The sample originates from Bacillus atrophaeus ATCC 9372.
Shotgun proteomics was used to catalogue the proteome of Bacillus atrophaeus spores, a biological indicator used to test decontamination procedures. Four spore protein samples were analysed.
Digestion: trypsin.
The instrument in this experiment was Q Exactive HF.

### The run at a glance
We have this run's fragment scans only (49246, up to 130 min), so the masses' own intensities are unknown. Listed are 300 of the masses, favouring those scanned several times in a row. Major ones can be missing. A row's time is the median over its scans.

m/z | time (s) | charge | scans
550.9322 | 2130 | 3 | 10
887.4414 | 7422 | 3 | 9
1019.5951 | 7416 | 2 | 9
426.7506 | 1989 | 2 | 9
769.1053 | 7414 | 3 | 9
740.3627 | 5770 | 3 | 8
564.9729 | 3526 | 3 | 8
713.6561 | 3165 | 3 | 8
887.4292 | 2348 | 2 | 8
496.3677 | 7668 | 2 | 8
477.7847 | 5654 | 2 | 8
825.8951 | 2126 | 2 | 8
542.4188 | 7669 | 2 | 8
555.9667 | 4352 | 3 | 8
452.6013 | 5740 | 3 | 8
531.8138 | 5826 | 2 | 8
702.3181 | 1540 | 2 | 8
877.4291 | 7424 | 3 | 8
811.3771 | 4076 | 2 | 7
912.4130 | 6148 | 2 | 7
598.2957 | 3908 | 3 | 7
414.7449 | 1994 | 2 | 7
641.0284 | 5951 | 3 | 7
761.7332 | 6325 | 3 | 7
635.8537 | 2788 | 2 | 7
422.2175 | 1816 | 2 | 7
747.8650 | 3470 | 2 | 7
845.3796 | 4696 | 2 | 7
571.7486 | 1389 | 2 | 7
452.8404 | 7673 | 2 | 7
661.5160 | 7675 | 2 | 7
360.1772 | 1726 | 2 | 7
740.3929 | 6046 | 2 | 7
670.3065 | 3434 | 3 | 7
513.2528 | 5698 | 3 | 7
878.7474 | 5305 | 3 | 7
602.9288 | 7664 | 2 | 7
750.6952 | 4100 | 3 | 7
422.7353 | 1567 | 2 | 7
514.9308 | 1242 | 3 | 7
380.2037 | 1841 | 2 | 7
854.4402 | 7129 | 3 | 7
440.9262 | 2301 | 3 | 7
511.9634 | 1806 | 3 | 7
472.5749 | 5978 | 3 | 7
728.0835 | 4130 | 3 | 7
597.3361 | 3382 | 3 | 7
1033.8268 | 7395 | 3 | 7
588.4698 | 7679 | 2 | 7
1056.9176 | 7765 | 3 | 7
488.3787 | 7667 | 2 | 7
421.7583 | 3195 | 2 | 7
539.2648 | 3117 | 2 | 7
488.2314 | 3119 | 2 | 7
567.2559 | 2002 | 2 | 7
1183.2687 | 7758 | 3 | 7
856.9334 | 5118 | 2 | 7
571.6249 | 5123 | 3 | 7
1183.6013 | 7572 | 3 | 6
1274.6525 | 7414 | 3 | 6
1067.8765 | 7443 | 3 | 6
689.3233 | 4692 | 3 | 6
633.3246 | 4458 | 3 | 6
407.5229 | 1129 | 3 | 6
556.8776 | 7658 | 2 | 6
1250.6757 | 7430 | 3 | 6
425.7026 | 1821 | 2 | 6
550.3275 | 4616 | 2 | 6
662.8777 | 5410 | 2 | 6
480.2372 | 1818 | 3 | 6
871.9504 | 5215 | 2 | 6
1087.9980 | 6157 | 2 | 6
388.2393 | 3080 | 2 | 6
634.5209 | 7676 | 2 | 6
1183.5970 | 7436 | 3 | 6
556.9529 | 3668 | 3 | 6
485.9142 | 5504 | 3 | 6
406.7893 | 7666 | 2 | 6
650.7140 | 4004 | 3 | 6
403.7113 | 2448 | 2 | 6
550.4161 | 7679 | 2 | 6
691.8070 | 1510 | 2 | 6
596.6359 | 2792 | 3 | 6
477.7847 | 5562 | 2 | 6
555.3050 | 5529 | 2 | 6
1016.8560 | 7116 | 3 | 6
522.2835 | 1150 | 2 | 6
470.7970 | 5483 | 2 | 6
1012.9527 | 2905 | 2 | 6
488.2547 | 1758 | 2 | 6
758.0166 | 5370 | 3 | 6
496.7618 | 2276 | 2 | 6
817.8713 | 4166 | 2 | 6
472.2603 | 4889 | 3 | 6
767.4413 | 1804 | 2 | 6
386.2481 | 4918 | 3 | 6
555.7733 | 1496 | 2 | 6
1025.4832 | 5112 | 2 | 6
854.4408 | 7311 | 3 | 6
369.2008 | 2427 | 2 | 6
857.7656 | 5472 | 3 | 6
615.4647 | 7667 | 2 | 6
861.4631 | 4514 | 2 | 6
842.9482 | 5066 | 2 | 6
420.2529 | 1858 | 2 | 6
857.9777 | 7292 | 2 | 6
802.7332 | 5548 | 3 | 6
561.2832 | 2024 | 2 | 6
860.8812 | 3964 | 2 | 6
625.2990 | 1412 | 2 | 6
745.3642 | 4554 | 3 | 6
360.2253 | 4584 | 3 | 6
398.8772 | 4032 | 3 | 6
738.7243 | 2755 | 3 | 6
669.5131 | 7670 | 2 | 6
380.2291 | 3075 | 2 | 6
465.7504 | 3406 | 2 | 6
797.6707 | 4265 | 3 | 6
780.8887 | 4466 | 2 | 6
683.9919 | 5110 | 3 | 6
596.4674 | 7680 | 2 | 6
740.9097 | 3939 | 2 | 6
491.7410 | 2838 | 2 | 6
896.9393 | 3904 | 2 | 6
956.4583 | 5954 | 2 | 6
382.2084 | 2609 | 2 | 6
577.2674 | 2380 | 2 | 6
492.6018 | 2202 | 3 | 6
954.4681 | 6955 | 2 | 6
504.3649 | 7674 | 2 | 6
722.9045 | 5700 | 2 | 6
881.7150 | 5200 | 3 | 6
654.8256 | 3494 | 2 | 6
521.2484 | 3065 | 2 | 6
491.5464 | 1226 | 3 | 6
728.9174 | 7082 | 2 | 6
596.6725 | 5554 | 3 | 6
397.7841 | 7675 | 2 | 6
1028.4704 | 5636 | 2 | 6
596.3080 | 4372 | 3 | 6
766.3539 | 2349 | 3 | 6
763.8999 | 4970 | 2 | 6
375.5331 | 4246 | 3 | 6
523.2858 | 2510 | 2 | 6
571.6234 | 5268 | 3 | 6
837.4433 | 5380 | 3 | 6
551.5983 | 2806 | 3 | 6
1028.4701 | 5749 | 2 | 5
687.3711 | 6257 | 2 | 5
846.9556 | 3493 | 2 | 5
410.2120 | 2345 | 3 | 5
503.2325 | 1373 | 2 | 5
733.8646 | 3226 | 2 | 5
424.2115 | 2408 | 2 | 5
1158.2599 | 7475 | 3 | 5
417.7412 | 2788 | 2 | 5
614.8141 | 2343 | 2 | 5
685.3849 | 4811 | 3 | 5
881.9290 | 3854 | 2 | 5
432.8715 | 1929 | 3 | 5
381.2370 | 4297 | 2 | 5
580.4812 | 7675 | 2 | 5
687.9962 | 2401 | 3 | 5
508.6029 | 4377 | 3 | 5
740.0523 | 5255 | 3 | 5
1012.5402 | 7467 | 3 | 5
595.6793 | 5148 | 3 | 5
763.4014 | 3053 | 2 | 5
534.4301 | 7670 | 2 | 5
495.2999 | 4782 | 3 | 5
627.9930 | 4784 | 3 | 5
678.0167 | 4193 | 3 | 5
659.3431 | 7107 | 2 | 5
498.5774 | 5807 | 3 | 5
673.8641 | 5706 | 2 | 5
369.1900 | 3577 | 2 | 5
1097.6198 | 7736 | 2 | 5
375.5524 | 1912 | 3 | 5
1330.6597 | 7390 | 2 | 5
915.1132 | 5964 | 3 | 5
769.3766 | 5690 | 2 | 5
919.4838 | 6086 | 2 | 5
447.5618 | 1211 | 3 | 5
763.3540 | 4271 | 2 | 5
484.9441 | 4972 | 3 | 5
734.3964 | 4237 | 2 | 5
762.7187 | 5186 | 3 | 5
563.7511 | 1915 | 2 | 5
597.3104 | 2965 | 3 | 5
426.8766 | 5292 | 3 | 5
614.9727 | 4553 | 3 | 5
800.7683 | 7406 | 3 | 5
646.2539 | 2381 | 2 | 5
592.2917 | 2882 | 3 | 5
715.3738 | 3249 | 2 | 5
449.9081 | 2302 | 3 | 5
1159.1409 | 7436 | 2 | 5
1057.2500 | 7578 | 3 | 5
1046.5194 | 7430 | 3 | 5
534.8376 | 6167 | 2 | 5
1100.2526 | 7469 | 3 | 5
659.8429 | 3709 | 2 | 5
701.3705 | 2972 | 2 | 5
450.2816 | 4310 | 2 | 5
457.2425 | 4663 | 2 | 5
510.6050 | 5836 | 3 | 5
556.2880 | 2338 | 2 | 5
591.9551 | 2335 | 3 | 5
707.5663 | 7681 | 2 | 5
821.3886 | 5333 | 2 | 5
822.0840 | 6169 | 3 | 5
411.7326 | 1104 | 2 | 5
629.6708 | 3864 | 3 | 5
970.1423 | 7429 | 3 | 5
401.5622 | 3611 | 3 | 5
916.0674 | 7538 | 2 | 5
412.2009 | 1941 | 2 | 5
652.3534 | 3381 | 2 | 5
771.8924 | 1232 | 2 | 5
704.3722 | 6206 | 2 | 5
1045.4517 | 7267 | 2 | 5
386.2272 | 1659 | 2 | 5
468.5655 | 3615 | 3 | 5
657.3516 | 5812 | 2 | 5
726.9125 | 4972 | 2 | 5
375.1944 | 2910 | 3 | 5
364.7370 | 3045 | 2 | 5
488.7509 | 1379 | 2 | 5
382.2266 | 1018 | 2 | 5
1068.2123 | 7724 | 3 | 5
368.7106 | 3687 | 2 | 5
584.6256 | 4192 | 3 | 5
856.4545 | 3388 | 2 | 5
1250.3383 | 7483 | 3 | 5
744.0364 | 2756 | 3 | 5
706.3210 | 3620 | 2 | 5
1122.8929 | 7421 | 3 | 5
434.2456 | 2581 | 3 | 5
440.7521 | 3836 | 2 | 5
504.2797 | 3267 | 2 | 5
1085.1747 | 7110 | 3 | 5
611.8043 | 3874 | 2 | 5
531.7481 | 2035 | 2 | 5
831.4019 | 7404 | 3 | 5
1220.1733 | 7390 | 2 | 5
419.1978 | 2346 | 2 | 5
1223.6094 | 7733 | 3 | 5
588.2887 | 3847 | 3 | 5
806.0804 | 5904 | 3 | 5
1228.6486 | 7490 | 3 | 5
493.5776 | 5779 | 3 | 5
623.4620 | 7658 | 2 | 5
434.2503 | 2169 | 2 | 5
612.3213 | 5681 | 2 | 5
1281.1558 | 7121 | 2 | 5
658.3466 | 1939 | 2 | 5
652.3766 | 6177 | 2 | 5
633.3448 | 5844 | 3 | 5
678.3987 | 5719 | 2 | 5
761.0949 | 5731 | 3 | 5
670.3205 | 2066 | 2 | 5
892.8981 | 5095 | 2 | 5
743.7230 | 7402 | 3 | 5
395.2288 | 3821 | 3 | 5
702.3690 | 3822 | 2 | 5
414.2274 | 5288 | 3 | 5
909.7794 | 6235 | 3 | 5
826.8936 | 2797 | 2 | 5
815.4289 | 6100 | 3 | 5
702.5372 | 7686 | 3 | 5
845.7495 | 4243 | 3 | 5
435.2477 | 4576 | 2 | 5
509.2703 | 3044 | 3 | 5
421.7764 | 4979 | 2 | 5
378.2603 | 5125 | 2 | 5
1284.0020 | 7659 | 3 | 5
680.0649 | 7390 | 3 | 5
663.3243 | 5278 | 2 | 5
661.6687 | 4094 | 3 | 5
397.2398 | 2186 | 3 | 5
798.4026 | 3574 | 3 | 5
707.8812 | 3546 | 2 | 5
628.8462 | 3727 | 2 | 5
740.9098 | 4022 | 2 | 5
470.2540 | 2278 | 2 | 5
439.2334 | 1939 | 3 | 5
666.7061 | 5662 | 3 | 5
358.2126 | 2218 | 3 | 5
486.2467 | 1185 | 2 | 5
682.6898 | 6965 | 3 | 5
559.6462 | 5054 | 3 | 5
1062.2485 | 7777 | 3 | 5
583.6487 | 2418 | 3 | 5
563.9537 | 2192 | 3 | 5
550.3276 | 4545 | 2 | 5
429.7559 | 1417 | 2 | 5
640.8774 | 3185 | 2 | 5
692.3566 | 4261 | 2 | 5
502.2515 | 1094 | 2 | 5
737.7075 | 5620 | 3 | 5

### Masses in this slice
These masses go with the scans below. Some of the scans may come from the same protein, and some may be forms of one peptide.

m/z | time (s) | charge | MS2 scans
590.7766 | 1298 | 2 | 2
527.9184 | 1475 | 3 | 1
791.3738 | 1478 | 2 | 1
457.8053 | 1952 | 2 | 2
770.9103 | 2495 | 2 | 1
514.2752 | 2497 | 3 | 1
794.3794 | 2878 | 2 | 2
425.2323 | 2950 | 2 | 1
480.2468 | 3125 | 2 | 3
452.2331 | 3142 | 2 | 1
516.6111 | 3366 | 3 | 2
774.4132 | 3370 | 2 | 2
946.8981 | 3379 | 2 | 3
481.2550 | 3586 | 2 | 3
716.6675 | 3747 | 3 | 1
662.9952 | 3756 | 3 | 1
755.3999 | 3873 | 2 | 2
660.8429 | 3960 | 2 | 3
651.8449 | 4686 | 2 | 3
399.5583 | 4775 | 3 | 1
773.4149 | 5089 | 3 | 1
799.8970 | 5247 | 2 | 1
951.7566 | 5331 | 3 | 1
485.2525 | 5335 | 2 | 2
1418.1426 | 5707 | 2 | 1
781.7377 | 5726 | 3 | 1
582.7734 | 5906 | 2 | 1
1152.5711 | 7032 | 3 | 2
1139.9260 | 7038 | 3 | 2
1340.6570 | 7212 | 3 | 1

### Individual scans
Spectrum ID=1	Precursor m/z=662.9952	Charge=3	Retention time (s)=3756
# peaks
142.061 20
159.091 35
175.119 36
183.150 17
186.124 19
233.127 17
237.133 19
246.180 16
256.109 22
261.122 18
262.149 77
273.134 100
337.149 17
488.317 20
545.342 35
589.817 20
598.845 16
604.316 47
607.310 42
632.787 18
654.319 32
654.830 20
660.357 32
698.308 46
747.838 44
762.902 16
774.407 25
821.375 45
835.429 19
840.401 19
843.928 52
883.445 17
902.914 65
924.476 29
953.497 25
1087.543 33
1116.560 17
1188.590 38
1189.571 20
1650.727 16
Labelled peaks:
159.091 → imm(W)
246.180 → y2
273.134 → a2
488.317 → y4
654.319 → y11-H2O++
843.928 → y14++
924.476 → y8
1087.543 → y9
1188.590 → y10
Top candidate: NWYVVHTYSGYENKVK
Probability: 90%
Alternatives: none found

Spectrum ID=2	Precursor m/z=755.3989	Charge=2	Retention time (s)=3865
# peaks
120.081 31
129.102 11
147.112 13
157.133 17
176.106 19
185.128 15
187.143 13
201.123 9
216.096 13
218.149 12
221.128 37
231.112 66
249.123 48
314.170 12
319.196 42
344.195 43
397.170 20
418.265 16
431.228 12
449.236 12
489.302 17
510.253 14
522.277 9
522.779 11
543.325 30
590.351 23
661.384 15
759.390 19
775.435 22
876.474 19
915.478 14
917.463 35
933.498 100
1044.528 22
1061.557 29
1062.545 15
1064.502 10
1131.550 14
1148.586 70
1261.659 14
Labelled peaks: no ion series assigned
Top candidate: unidentified

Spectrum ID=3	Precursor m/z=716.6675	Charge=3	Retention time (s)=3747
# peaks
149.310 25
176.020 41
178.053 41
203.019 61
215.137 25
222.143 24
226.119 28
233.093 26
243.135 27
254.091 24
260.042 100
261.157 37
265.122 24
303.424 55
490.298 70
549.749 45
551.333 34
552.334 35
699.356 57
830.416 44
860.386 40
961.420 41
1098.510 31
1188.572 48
Labelled peaks:
233.093 → a2
261.157 → y2
549.749 → y9++
860.386 → y7
961.420 → y8
Top candidate: MEKNWYVVHTYSGYENK
Probability: 90%
Alternatives: none found

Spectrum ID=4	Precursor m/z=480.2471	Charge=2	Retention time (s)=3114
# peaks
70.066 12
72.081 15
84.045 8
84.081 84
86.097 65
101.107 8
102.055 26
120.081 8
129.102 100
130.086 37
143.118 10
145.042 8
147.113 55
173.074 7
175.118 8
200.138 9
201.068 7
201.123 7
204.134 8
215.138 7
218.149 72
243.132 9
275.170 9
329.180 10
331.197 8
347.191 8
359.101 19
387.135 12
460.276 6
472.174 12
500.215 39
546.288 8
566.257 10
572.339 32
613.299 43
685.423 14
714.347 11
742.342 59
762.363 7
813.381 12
Labelled peaks:
84.045 → imm(E-H2O)
84.081 → imm(K-NH3)
86.097 → imm(L/I)
101.107 → imm(K)
102.055 → imm(E)
129.102 → y1-H2O
130.086 → y1-NH3
147.113 → y1
200.138 → y2-H2O
201.068 → b2-H2O
201.123 → y2-NH3
215.138 → internal LE-CO
218.149 → y2
243.132 → internal LE
329.180 → y3-H2O
347.191 → y3
387.135 → b4
460.276 → y4
500.215 → b5
613.299 → b6
714.347 → a7
742.342 → b7
813.381 → b8
Top candidate: M(+15.99)AD(-18.01)AILEAK
Probability: 75%
Alternatives: none found

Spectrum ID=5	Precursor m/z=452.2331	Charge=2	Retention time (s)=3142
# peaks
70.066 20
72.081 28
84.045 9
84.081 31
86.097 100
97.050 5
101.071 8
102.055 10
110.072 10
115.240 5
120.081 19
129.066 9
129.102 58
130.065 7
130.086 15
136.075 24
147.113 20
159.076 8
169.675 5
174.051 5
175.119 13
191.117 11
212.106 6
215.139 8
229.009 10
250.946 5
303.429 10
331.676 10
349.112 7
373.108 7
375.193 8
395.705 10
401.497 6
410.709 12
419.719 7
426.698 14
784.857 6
Labelled peaks: no ion series assigned
Top candidate: not identified

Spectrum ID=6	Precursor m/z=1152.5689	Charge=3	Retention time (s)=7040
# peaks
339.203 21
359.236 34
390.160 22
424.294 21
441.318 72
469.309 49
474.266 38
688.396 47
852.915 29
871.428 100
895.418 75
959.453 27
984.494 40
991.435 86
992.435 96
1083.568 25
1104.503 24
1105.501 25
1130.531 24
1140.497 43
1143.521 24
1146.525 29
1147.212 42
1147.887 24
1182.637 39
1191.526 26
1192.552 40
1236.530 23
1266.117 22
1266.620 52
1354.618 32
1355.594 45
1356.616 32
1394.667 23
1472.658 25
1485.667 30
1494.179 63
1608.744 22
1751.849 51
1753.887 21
Labelled peaks:
339.203 → b3-NH3
359.236 → y3
469.309 → b4
474.266 → y4
852.915 → b15++
871.428 → y8
984.494 → y9
1083.568 → y10
1140.497 → y20++
1182.637 → y11
1485.667 → y27-NH3++
1494.179 → y27++
1751.849 → y16
Top candidate: KLNIPIIGIVDTNC(+57.02)DPDEIDVVIPANDDAIR and a calcium ion in place of two protons (+37.947 Da), position not fixed by the fragments
Probability: 40%
Alternatives: none found

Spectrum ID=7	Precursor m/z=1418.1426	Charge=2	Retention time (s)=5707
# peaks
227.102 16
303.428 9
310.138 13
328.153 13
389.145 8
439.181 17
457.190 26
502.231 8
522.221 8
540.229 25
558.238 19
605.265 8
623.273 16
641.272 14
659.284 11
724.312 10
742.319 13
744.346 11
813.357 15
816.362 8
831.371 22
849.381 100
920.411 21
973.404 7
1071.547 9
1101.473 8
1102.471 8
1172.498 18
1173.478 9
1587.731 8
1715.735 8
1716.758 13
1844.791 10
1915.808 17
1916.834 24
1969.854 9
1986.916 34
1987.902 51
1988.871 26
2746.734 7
Labelled peaks:
389.145 → b4
457.190 → internal PETE
502.231 → b5
558.238 → internal PETET
605.265 → y6-H2O
623.273 → y6
659.284 → internal PETETT
744.346 → b7
831.371 → y8-H2O
849.381 → y8
920.411 → y9
1071.547 → b10
1102.471 → y11-H2O
1715.735 → b16
1844.791 → b17
1969.854 → b19-NH3
1986.916 → b19
Top candidate: MADAILEAKQGEEEAEEAAPETETTTA
Probability: 90%
Alternatives: none found

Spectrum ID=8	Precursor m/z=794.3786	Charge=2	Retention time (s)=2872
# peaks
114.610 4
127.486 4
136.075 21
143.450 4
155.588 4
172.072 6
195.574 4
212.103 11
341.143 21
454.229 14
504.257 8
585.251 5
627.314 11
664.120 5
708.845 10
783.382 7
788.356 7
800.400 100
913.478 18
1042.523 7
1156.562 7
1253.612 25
Labelled peaks:
136.075 → imm(Y)
172.072 → b2
212.103 → internal PN
341.143 → internal PNE
454.229 → internal PNEL
504.257 → y4
627.314 → y11++
708.845 → y12++
783.382 → y7-NH3
788.356 → b7
800.400 → y7
913.478 → y8
1042.523 → y9
1156.562 → y10
1253.612 → y11
Top candidate: GNYPNELPAQSQNR
Probability: 99%
Alternatives: none found

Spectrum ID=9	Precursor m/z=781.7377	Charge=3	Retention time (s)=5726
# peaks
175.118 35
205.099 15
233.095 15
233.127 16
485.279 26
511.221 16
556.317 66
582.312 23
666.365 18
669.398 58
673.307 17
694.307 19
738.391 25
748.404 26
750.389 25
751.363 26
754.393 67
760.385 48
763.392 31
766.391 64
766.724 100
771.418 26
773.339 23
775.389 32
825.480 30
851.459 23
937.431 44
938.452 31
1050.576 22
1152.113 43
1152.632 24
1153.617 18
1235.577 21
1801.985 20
Labelled peaks: no ion series assigned
Top candidate: unassigned

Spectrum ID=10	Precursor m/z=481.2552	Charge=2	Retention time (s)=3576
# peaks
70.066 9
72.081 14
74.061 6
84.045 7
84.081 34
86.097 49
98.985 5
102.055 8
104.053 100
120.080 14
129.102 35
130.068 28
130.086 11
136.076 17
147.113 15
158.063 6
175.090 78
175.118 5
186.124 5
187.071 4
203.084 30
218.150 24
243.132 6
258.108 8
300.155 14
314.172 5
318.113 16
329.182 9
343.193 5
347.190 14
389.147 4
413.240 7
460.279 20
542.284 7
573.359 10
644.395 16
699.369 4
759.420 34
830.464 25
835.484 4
Labelled peaks:
84.045 → imm(E-H2O)
84.081 → imm(K-NH3)
86.097 → imm(L/I)
102.055 → imm(E)
104.053 → imm(M)
129.102 → y1-H2O
130.086 → y1-NH3
147.113 → y1
175.090 → a2
187.071 → internal AD
203.084 → b2
218.150 → y2
243.132 → internal LE
258.108 → internal ADA
300.155 → internal DAI
314.172 → internal LEA
318.113 → b3
329.182 → y3-H2O
347.190 → y3
389.147 → b4
413.240 → internal DAIL
460.279 → y4
573.359 → y5
644.395 → y6
759.420 → y7
830.464 → y8
Top candidate: MADAILEAK
Probability: 99%
Alternatives: none found

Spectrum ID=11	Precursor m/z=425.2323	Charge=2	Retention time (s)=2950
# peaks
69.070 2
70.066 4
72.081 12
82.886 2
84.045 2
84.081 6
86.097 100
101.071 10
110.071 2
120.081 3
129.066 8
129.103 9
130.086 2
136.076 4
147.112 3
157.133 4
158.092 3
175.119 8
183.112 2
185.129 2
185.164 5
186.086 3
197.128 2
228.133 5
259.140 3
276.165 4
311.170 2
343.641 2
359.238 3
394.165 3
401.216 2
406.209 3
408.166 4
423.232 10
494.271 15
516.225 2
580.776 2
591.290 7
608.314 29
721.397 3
Labelled peaks:
86.097 → imm(L/I)
101.071 → a2
120.081 → imm(F)
129.066 → b2
157.133 → internal AI-CO
158.092 → y1-NH3
175.119 → y1
185.129 → internal AI
186.086 → internal NA
228.133 → internal IN
259.140 → y2-NH3
276.165 → y2
406.209 → y3-NH3
423.232 → y3
494.271 → y4
591.290 → y5-NH3
608.314 → y5
721.397 → y6
Top candidate: GAINAFTR
Probability: 99%
Alternatives: none found

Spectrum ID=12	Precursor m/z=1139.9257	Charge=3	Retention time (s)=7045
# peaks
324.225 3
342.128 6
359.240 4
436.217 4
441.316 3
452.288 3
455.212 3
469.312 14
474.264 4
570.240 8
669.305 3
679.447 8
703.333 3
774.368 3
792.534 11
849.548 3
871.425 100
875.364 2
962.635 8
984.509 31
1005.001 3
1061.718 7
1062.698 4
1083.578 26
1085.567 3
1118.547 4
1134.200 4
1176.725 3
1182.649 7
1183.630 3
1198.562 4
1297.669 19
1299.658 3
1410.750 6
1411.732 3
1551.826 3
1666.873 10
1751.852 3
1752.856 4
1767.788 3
Labelled peaks:
324.225 → internal IPI
342.128 → internal PDE
359.240 → y3
436.217 → y8++
441.316 → a4
452.288 → b4-NH3
455.212 → internal PDEI
469.312 → b4
474.264 → y4
570.240 → internal PDEID
669.305 → internal PDEIDV
679.447 → b6
703.333 → y6
774.368 → y7
792.534 → b7
849.548 → b8
871.425 → y8
962.635 → b9
984.509 → y9
1061.718 → b10
1083.578 → y10
1118.547 → b20++
1176.725 → b11
1182.649 → y11
1297.669 → y12
1410.750 → y13
1551.826 → b14
1666.873 → b15
1751.852 → y16
1752.856 → y16 iso1
Top candidate: KLNIPIIGIVDTNC(+57.02)DPDEIDVVIPANDDAIR
Probability: 99%
Alternatives: none found

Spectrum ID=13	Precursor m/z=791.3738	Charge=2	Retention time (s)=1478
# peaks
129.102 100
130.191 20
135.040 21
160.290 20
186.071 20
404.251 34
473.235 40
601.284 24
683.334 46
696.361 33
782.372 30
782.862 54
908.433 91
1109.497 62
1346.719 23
Labelled peaks:
129.102 → y1-H2O
404.251 → y4
473.235 → b4
683.334 → y12++
696.361 → y6
782.372 → precursor-H2O++
782.862 → precursor-NH3++
908.433 → y8
1109.497 → y10
Top candidate: TDKQSNPDYEGTVK
Probability: 90%
Alternatives: none found

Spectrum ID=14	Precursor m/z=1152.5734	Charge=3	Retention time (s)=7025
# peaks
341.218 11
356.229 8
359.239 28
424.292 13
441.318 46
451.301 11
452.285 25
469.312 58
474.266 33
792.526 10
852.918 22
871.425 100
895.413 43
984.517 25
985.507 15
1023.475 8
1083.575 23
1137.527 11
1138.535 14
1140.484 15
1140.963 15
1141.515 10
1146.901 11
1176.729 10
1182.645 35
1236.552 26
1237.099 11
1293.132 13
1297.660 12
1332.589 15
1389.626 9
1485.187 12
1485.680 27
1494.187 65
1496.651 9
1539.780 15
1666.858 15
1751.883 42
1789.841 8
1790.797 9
Labelled peaks:
341.218 → internal LNI
356.229 → b3
359.239 → y3
441.318 → a4
451.301 → b4-H2O
452.285 → b4-NH3
469.312 → b4
474.266 → y4
792.526 → b7
871.425 → y8
895.413 → y16++
984.517 → y9
1023.475 → b18++
1083.575 → y10
1137.527 → b20++
1140.484 → y20++
1146.901 → precursor-NH3+++
1176.729 → b11
1182.645 → y11
1293.132 → b23++
1297.660 → y12
1332.589 → y24++
1485.187 → y27-H2O++
1485.680 → y27-NH3++
1494.187 → y27++
1539.780 → y14
1666.858 → b15
1789.841 → y16
Top candidate: KLNIPIIGIVDTNC(+57.02)DPDEIDVVIPANDDAIR + a calcium ion in place of two protons (+37.947 Da) (site open)
Probability: 40%
Alternatives: none found

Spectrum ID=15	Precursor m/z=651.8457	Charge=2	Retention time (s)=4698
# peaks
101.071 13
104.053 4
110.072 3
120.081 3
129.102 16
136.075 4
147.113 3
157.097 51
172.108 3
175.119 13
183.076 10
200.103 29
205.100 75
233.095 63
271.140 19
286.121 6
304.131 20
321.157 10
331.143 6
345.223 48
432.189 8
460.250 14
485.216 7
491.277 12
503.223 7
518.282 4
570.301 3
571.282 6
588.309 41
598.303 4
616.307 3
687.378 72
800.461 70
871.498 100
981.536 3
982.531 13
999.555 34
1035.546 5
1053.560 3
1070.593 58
Labelled peaks:
101.071 → imm(Q)
104.053 → imm(M)
172.108 → internal AQ-CO
175.119 → y1
200.103 → internal AQ
205.100 → a2
233.095 → b2
271.140 → internal AQA
286.121 → b3-H2O
304.131 → b3
331.143 → internal MAQ
345.223 → y3
432.189 → b4
460.250 → y4
485.216 → b5-H2O
491.277 → y9-H2O++
503.223 → b5
570.301 → y5-H2O
571.282 → y5-NH3
588.309 → y5
598.303 → b6-H2O
616.307 → b6
687.378 → y6
800.461 → y7
871.498 → y8
981.536 → y9-H2O
982.531 → y9-NH3
999.555 → y9
1053.560 → y10-NH3
1070.593 → y10
Top candidate: TMAQALVQDGIR
Probability: 99%
Alternatives: none found

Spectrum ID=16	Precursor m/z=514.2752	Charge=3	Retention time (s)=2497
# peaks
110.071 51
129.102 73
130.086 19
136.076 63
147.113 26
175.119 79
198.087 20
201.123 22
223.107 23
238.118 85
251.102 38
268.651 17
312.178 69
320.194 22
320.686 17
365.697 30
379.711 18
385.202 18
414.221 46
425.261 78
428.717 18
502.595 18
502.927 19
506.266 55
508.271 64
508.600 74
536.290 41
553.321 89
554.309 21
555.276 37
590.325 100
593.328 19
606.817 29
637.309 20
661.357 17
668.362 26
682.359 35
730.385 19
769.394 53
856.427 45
Labelled peaks:
110.071 → imm(H)
175.119 → y1
198.087 → b2-H2O
201.123 → internal SI
268.651 → y4-NH3++
312.178 → y2
385.202 → y6++
425.261 → y3
428.717 → y7++
508.271 → precursor-H2O+++
508.600 → precursor-NH3+++
536.290 → y4-NH3
553.321 → y4
555.276 → b5-NH3
606.817 → y10++
668.362 → b6-NH3
682.359 → y5
769.394 → y6
856.427 → y7
Top candidate: QSIKDISSEQLHR
Probability: 99%
Alternatives: none found

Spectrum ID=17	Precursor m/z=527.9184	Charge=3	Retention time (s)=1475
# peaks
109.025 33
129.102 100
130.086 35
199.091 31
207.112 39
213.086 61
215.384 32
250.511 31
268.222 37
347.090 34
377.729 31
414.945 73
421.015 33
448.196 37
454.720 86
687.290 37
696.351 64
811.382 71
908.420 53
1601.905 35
Labelled peaks:
129.102 → y1-H2O
130.086 → y1-NH3
454.720 → y8++
696.351 → y6
811.382 → y7
908.420 → y8
Top candidate: TDKQSNPDYEGTVK
Probability: 60%
Alternatives: none found

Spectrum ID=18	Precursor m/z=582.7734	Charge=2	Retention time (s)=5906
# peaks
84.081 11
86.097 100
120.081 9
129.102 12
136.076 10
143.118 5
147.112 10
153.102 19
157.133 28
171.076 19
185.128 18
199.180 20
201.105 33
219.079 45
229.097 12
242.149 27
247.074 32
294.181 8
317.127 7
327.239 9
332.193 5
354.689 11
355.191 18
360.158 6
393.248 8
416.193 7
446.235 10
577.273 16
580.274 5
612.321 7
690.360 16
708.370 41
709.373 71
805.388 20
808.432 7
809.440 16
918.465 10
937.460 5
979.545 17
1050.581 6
Labelled peaks:
84.081 → imm(K-NH3)
86.097 → imm(L/I)
129.102 → y1-H2O
147.112 → y1
219.079 → a2
247.074 → b2
332.193 → y3
360.158 → b3
446.235 → y4
577.273 → y5
690.360 → y6
805.388 → y7
918.465 → y8
Top candidate: DMLDIMNQGK
Probability: 99%
Alternatives: none found
Probable co-eluting peptide: LAGLVC(+57.02)GVVFK (2+), giving b2 185.128, b3 242.149, y2 294.181, y3 393.248, y6 709.373, y7 808.432

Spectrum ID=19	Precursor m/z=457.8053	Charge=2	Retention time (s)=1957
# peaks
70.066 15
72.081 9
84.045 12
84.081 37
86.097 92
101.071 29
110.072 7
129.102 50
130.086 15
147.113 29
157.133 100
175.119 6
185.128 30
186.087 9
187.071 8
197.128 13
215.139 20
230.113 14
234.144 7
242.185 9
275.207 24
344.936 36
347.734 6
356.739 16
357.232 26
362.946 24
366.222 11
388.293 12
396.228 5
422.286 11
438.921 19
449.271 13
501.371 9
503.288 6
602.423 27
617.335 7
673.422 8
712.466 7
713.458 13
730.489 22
Labelled peaks:
84.045 → imm(Q-NH3)
84.081 → imm(K-NH3)
86.097 → imm(L/I)
101.071 → imm(Q)
129.102 → y1-H2O
130.086 → y1-NH3
147.113 → y1
157.133 → a2
185.128 → b2
197.128 → internal TI-H2O
215.139 → internal TI
230.113 → internal QT
242.185 → internal IK
275.207 → y2
356.739 → y6-H2O++
357.232 → y6-NH3++
388.293 → y3
396.228 → b4-H2O
422.286 → y7++
501.371 → y4
602.423 → y5
712.466 → y6-H2O
713.458 → y6-NH3
Top candidate: ALQTIIKK
Probability: 99%
Alternatives: none found

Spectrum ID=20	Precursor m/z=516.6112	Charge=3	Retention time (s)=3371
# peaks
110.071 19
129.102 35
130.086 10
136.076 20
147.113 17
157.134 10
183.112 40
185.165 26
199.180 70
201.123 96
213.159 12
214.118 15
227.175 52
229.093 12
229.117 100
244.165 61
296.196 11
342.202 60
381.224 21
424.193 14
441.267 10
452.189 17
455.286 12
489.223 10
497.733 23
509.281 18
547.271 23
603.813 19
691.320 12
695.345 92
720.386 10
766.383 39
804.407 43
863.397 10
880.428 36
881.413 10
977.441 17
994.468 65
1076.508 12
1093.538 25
Labelled peaks:
110.071 → imm(H)
129.102 → y1-H2O
130.086 → y1-NH3
147.113 → y1
185.165 → internal LV-CO
199.180 → internal IL-CO
201.123 → a2
213.159 → internal LV
214.118 → internal VN
227.175 → internal IL
229.093 → internal NN
229.117 → b2
244.165 → y2
342.202 → b3
381.224 → y3
441.267 → internal DILV
452.189 → internal GEQH
455.286 → b4
489.223 → y9-NH3++
497.733 → y9++
509.281 → y4
547.271 → y10++
603.813 → y11++
695.345 → y6
766.383 → y7
863.397 → y8-NH3
880.428 → y8
977.441 → y9-NH3
994.468 → y9
1076.508 → y10-NH3
1093.538 → y10
Top candidate: LDILVNNAGEQHPK
Probability: 99%
Alternatives: none found

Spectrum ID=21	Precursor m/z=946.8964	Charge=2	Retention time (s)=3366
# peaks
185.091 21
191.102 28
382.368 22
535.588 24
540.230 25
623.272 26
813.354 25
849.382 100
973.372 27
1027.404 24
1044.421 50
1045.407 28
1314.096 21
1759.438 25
Labelled peaks:
191.102 → y2
849.382 → y8
973.372 → b9
1027.404 → b10-NH3
1044.421 → b10
Top candidate: QGEEEAEEAAPETETTTA
Probability: 60%
Alternatives: none found

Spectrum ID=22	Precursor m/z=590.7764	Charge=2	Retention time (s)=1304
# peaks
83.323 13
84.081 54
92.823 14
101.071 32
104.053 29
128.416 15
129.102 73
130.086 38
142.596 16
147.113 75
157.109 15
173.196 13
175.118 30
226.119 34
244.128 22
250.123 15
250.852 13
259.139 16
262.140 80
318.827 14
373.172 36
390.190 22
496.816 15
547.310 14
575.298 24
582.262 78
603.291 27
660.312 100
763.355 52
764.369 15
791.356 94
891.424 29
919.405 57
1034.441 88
Labelled peaks:
84.081 → imm(K-NH3)
101.071 → imm(Q)
104.053 → imm(M)
129.102 → y1-H2O
130.086 → y1-NH3
147.113 → y1
244.128 → y2-H2O
262.140 → y2
373.172 → y3-NH3
575.298 → a5
582.262 → precursor-NH3++
603.291 → b5
660.312 → b6
763.355 → a7
791.356 → b7
919.405 → b8
1034.441 → b9
Top candidate: RVESMGMQDK
Probability: 99%
Alternatives: none found

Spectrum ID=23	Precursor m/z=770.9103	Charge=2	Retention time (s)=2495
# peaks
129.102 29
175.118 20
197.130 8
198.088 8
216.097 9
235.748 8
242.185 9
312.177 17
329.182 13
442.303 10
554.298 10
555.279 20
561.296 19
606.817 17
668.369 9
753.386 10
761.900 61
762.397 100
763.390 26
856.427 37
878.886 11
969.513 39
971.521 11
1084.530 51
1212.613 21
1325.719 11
The same neutral mass as scan 16, in a different charge state and at about the same time. Shared peaks include scan 16's y1, y2, y7 and y10++.
Labelled peaks:
175.118 → y1
198.088 → b2-H2O
216.097 → b2
242.185 → internal IK
312.177 → y2
329.182 → b3
554.298 → b5-H2O
555.279 → b5-NH3
606.817 → y10++
668.369 → b6-NH3
761.900 → precursor-H2O++
762.397 → precursor-NH3++
856.427 → y7
969.513 → y8
1084.530 → y9
1212.613 → y10
1325.719 → y11
Top candidate: QSIKDISSEQLHR
Probability: 99%
Alternatives: none found

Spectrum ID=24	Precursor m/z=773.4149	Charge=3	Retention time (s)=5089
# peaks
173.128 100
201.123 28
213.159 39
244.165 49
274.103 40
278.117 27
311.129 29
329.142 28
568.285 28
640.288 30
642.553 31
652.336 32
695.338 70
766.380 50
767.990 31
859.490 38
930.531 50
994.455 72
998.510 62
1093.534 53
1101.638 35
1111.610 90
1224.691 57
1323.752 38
Labelled peaks:
173.128 → a2
201.123 → b2
213.159 → internal LV
244.165 → y2
695.338 → y6
766.380 → y7
994.455 → y9
998.510 → b9
1093.534 → y10
1111.610 → b10
1224.691 → b11
1323.752 → b12
Top candidate: TVNELGRLDILVNNAGEQHPK with an M+1 precursor
Probability: 90%
Alternatives: none found

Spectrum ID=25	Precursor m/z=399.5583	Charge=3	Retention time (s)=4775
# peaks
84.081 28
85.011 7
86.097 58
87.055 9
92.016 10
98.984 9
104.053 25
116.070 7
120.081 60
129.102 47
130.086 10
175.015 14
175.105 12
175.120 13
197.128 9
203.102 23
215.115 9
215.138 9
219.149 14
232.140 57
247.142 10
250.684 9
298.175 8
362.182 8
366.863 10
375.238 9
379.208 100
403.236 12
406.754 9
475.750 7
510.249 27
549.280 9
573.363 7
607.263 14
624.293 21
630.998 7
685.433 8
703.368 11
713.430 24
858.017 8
Labelled peaks:
84.081 → imm(K-NH3)
87.055 → imm(N)
104.053 → imm(M)
120.081 → imm(F)
175.120 → y1
215.115 → y2-NH3
219.149 → internal VF-CO
232.140 → y2
247.142 → internal VF
362.182 → y6++
375.238 → internal KVF
379.208 → y3
510.249 → y4
607.263 → y5-NH3
624.293 → y5
Top candidate: VKVFVNMFGR
Probability: 98%
Alternatives: none found

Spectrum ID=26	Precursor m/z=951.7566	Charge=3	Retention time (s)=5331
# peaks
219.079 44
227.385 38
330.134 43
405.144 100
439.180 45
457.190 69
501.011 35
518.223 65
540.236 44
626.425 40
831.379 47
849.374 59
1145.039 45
Labelled peaks:
219.079 → b2
405.144 → b4
457.190 → internal PETE
518.223 → b5
831.379 → b8
849.374 → y8
Top candidate: M(+15.99)ADAILEAKQ(+0.98)GEEEAEEAAPETETTTA with an M+1 precursor
Probability: 45%
Alternatives: M(+15.99)ADAILEAKQGEEEAEEAAPETETTTA with an M+2 precursor (15%)
A deamidated peptide is hard to tell from a heavier isotope of the unmodified one.

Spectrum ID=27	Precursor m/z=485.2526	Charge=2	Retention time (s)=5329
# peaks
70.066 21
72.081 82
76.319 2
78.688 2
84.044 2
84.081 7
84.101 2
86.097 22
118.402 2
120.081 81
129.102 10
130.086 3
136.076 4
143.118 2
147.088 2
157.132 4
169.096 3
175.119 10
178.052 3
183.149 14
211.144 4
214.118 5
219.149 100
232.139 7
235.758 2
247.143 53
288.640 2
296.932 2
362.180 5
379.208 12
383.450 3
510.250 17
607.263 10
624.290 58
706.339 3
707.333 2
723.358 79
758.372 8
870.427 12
Against scan 25, this peptide measures about 227.16 Da lighter. The peaks in common include scan 25's y1, y2, y3, y4, y5 and y6++.
Labelled peaks:
72.081 → imm(V)
120.081 → imm(F)
175.119 → y1
214.118 → internal VN
219.149 → a2
232.139 → y2
247.143 → b2
362.180 → y6++
379.208 → y3
510.250 → y4
607.263 → y5-NH3
624.290 → y5
706.339 → y6-NH3
723.358 → y6
870.427 → y7
Top candidate: VFVNMFGR
Probability: 99%
Alternatives: none found

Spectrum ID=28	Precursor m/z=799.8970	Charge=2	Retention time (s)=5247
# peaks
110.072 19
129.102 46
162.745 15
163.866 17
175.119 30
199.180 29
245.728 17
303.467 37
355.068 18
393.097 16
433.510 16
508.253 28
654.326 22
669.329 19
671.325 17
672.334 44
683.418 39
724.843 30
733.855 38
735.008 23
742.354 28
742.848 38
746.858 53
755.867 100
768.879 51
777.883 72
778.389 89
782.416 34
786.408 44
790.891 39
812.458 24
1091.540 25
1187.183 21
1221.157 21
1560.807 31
Labelled peaks: no ion series assigned
Top candidate: no peptide assigned

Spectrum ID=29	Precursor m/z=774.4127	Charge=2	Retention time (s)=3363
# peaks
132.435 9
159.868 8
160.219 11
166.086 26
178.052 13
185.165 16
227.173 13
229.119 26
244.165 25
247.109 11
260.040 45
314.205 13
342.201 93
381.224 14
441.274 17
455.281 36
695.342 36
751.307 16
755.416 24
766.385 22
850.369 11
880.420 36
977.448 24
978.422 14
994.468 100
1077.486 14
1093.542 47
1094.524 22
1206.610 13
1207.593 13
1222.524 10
The same neutral mass as scan 20, in a different charge state and at about the same time. The peaks in common include scan 20's b4, y2, y3, y6, y7, y8, y9 and y10.
Labelled peaks:
227.173 → internal IL
229.119 → b2
244.165 → y2
314.205 → a3
342.201 → b3
381.224 → y3
455.281 → b4
695.342 → y6
766.385 → y7
880.420 → y8
977.448 → y9-NH3
994.468 → y9
1093.542 → y10
1206.610 → y11
Top candidate: LDILVNNAGEQHPK
Probability: 99%
Alternatives: none found

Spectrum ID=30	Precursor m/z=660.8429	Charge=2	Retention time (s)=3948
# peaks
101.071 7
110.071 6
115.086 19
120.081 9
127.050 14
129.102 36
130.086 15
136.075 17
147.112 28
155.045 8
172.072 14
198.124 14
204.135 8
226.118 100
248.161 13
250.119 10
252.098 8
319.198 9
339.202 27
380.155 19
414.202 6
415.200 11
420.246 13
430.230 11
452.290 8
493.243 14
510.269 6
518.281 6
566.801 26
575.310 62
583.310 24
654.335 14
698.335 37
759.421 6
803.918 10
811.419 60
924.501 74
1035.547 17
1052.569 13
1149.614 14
Labelled peaks:
101.071 → imm(Q)
129.102 → y1-H2O
130.086 → y1-NH3
136.075 → imm(Y)
147.112 → y1
155.045 → b2-NH3
172.072 → b2
198.124 → internal PQ-CO
226.118 → internal PQ
248.161 → y2
252.098 → b3-NH3
319.198 → y3
339.202 → internal PQL
380.155 → b4-NH3
420.246 → y4
452.290 → internal PQLI
493.243 → b5-NH3
510.269 → b5
566.801 → y10-NH3++
575.310 → y10++
583.310 → y5
698.335 → y6
811.419 → y7
924.501 → y8
1052.569 → y9
1149.614 → y10
Top candidate: GNPQLIDYTATK
Probability: 99%
Alternatives: none found

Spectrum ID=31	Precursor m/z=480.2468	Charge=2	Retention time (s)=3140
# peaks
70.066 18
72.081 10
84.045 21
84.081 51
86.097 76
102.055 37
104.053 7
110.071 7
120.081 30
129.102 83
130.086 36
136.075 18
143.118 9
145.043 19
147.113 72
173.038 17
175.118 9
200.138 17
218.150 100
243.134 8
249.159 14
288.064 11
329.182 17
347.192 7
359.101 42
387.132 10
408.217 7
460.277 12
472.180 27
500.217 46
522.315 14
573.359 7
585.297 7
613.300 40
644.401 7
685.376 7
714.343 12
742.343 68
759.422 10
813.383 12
Against scan 10, this peptide measures about 2.02 Da lighter. The peaks in common include that scan's y1, y2, y3, y4, y5 and y6. Shifted by that mass: scan 10's b4 to 387.132.
Labelled peaks:
84.045 → imm(E-H2O)
84.081 → imm(K-NH3)
86.097 → imm(L/I)
102.055 → imm(E)
104.053 → imm(M)
129.102 → y1-H2O
130.086 → y1-NH3
147.113 → y1
200.138 → y2-H2O
218.150 → y2
243.134 → internal LE
329.182 → y3-H2O
347.192 → y3
387.132 → b4
460.277 → y4
500.217 → b5
573.359 → y5
613.300 → b6
644.401 → y6
742.343 → b7
813.383 → b8
Top candidate: M(+15.99)AD(-18.01)AILEAK
Probability: 70%
Alternatives: none found

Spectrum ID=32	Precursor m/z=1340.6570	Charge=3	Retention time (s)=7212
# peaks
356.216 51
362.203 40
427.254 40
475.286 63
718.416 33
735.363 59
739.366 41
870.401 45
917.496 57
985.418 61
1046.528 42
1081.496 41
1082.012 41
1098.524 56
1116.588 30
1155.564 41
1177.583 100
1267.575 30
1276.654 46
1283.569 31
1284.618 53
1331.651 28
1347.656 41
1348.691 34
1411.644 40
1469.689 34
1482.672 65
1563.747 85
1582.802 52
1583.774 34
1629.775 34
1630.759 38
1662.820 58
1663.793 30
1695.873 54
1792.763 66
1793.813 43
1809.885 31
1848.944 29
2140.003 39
Labelled peaks: no ion series assigned
Top candidate: none found

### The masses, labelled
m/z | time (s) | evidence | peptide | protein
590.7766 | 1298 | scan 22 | RVESMGMQDK | nusG
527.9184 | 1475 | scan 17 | TDKQSNPDYEGTVK (uncertain) | YhfM-like domain-containing protein (A0ABN3ZBG3), if the peptide is right
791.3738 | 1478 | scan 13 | TDKQSNPDYEGTVK | YhfM-like domain-containing protein (A0ABN3ZBG3)
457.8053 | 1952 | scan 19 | ALQTIIKK | YhfM-like domain-containing protein (A0ABN3ZBG3)
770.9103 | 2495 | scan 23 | QSIKDISSEQLHR | Short chain dehydrogenase (A0ABN3ZJG4)
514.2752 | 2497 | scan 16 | QSIKDISSEQLHR | Short chain dehydrogenase (A0ABN3ZJG4)
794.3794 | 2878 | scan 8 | GNYPNELPAQSQNR | Short chain dehydrogenase (A0ABN3ZJG4)
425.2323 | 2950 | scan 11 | GAINAFTR | Short chain dehydrogenase (A0ABN3ZJG4)
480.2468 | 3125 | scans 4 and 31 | M(+15.99)AD(-18.01)AILEAK (uncertain) | rpsB, if the peptide is right
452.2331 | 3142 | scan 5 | not assigned | -
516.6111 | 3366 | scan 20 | LDILVNNAGEQHPK | Short chain dehydrogenase (A0ABN3ZJG4)
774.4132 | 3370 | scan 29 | LDILVNNAGEQHPK | Short chain dehydrogenase (A0ABN3ZJG4)
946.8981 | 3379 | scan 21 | QGEEEAEEAAPETETTTA (uncertain) | rpsB, if the peptide is right
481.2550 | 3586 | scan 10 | MADAILEAK | rpsB
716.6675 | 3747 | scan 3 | MEKNWYVVHTYSGYENK | nusG
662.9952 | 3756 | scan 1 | NWYVVHTYSGYENKVK | nusG
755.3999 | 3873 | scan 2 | not assigned | -
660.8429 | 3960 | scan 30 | GNPQLIDYTATK | Short chain dehydrogenase (A0ABN3ZJG4)
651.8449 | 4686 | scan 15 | TMAQALVQDGIR | Short chain dehydrogenase (A0ABN3ZJG4)
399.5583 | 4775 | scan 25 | VKVFVNMFGR | nusG
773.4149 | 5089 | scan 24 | TVNELGRLDILVNNAGEQHPK with an M+1 precursor | Short chain dehydrogenase (A0ABN3ZJG4)
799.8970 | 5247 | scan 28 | not assigned | -
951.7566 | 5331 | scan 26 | M(+15.99)ADAILEAKQ(+0.98)GEEEAEEAAPETETTTA with an M+1 precursor (only a guess) | rpsB, if the peptide is right
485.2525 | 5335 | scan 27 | VFVNMFGR | nusG
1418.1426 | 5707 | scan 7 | MADAILEAKQGEEEAEEAAPETETTTA | rpsB
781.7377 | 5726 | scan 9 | not assigned | -
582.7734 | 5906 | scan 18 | DMLDIMNQGK | YhfM-like domain-containing protein (A0ABN3ZBG3)
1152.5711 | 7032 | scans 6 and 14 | KLNIPIIGIVDTNC(+57.02)DPDEIDVVIPANDDAIR with a calcium ion in place of two protons (+37.947 Da) (unlocalised) (only a guess) | rpsB, if the peptide is right
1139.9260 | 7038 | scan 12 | KLNIPIIGIVDTNC(+57.02)DPDEIDVVIPANDDAIR | rpsB
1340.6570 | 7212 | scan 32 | not assigned | -

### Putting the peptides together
- Scans 1, 3, 22, 25 and 27: 5 peptides of Transcription termination/antitermination protein NusG (nusG, A0ABM5M3M5). These scans cover residues 1-19, 25-34 and 154-163 of its 177 residues.
- Scans 7, 10 and 12: 3 peptides of Small ribosomal subunit protein uS2 (rpsB, A0ABM5LWD6). These scans cover residues 178-208 and 217-243 of its 243 residues. Scans 4, 6, 14, 21, 26 and 31 may belong here too.
- Scans 8, 11, 15, 16, 20, 23, 24, 29 and 30: 7 peptides of Short chain dehydrogenase (BATR1942_20815, A0ABN3ZJG4). These scans cover residues 2-15, 114-147 and 184-215 of its 286 residues.
- Scans 13, 18 and 19: 3 peptides of YhfM-like domain-containing protein (BATR1942_02750, A0ABN3ZBG3). These scans cover residues 57-66, 70-83 and 120-127 of its 131 residues. Scan 17 may belong here too.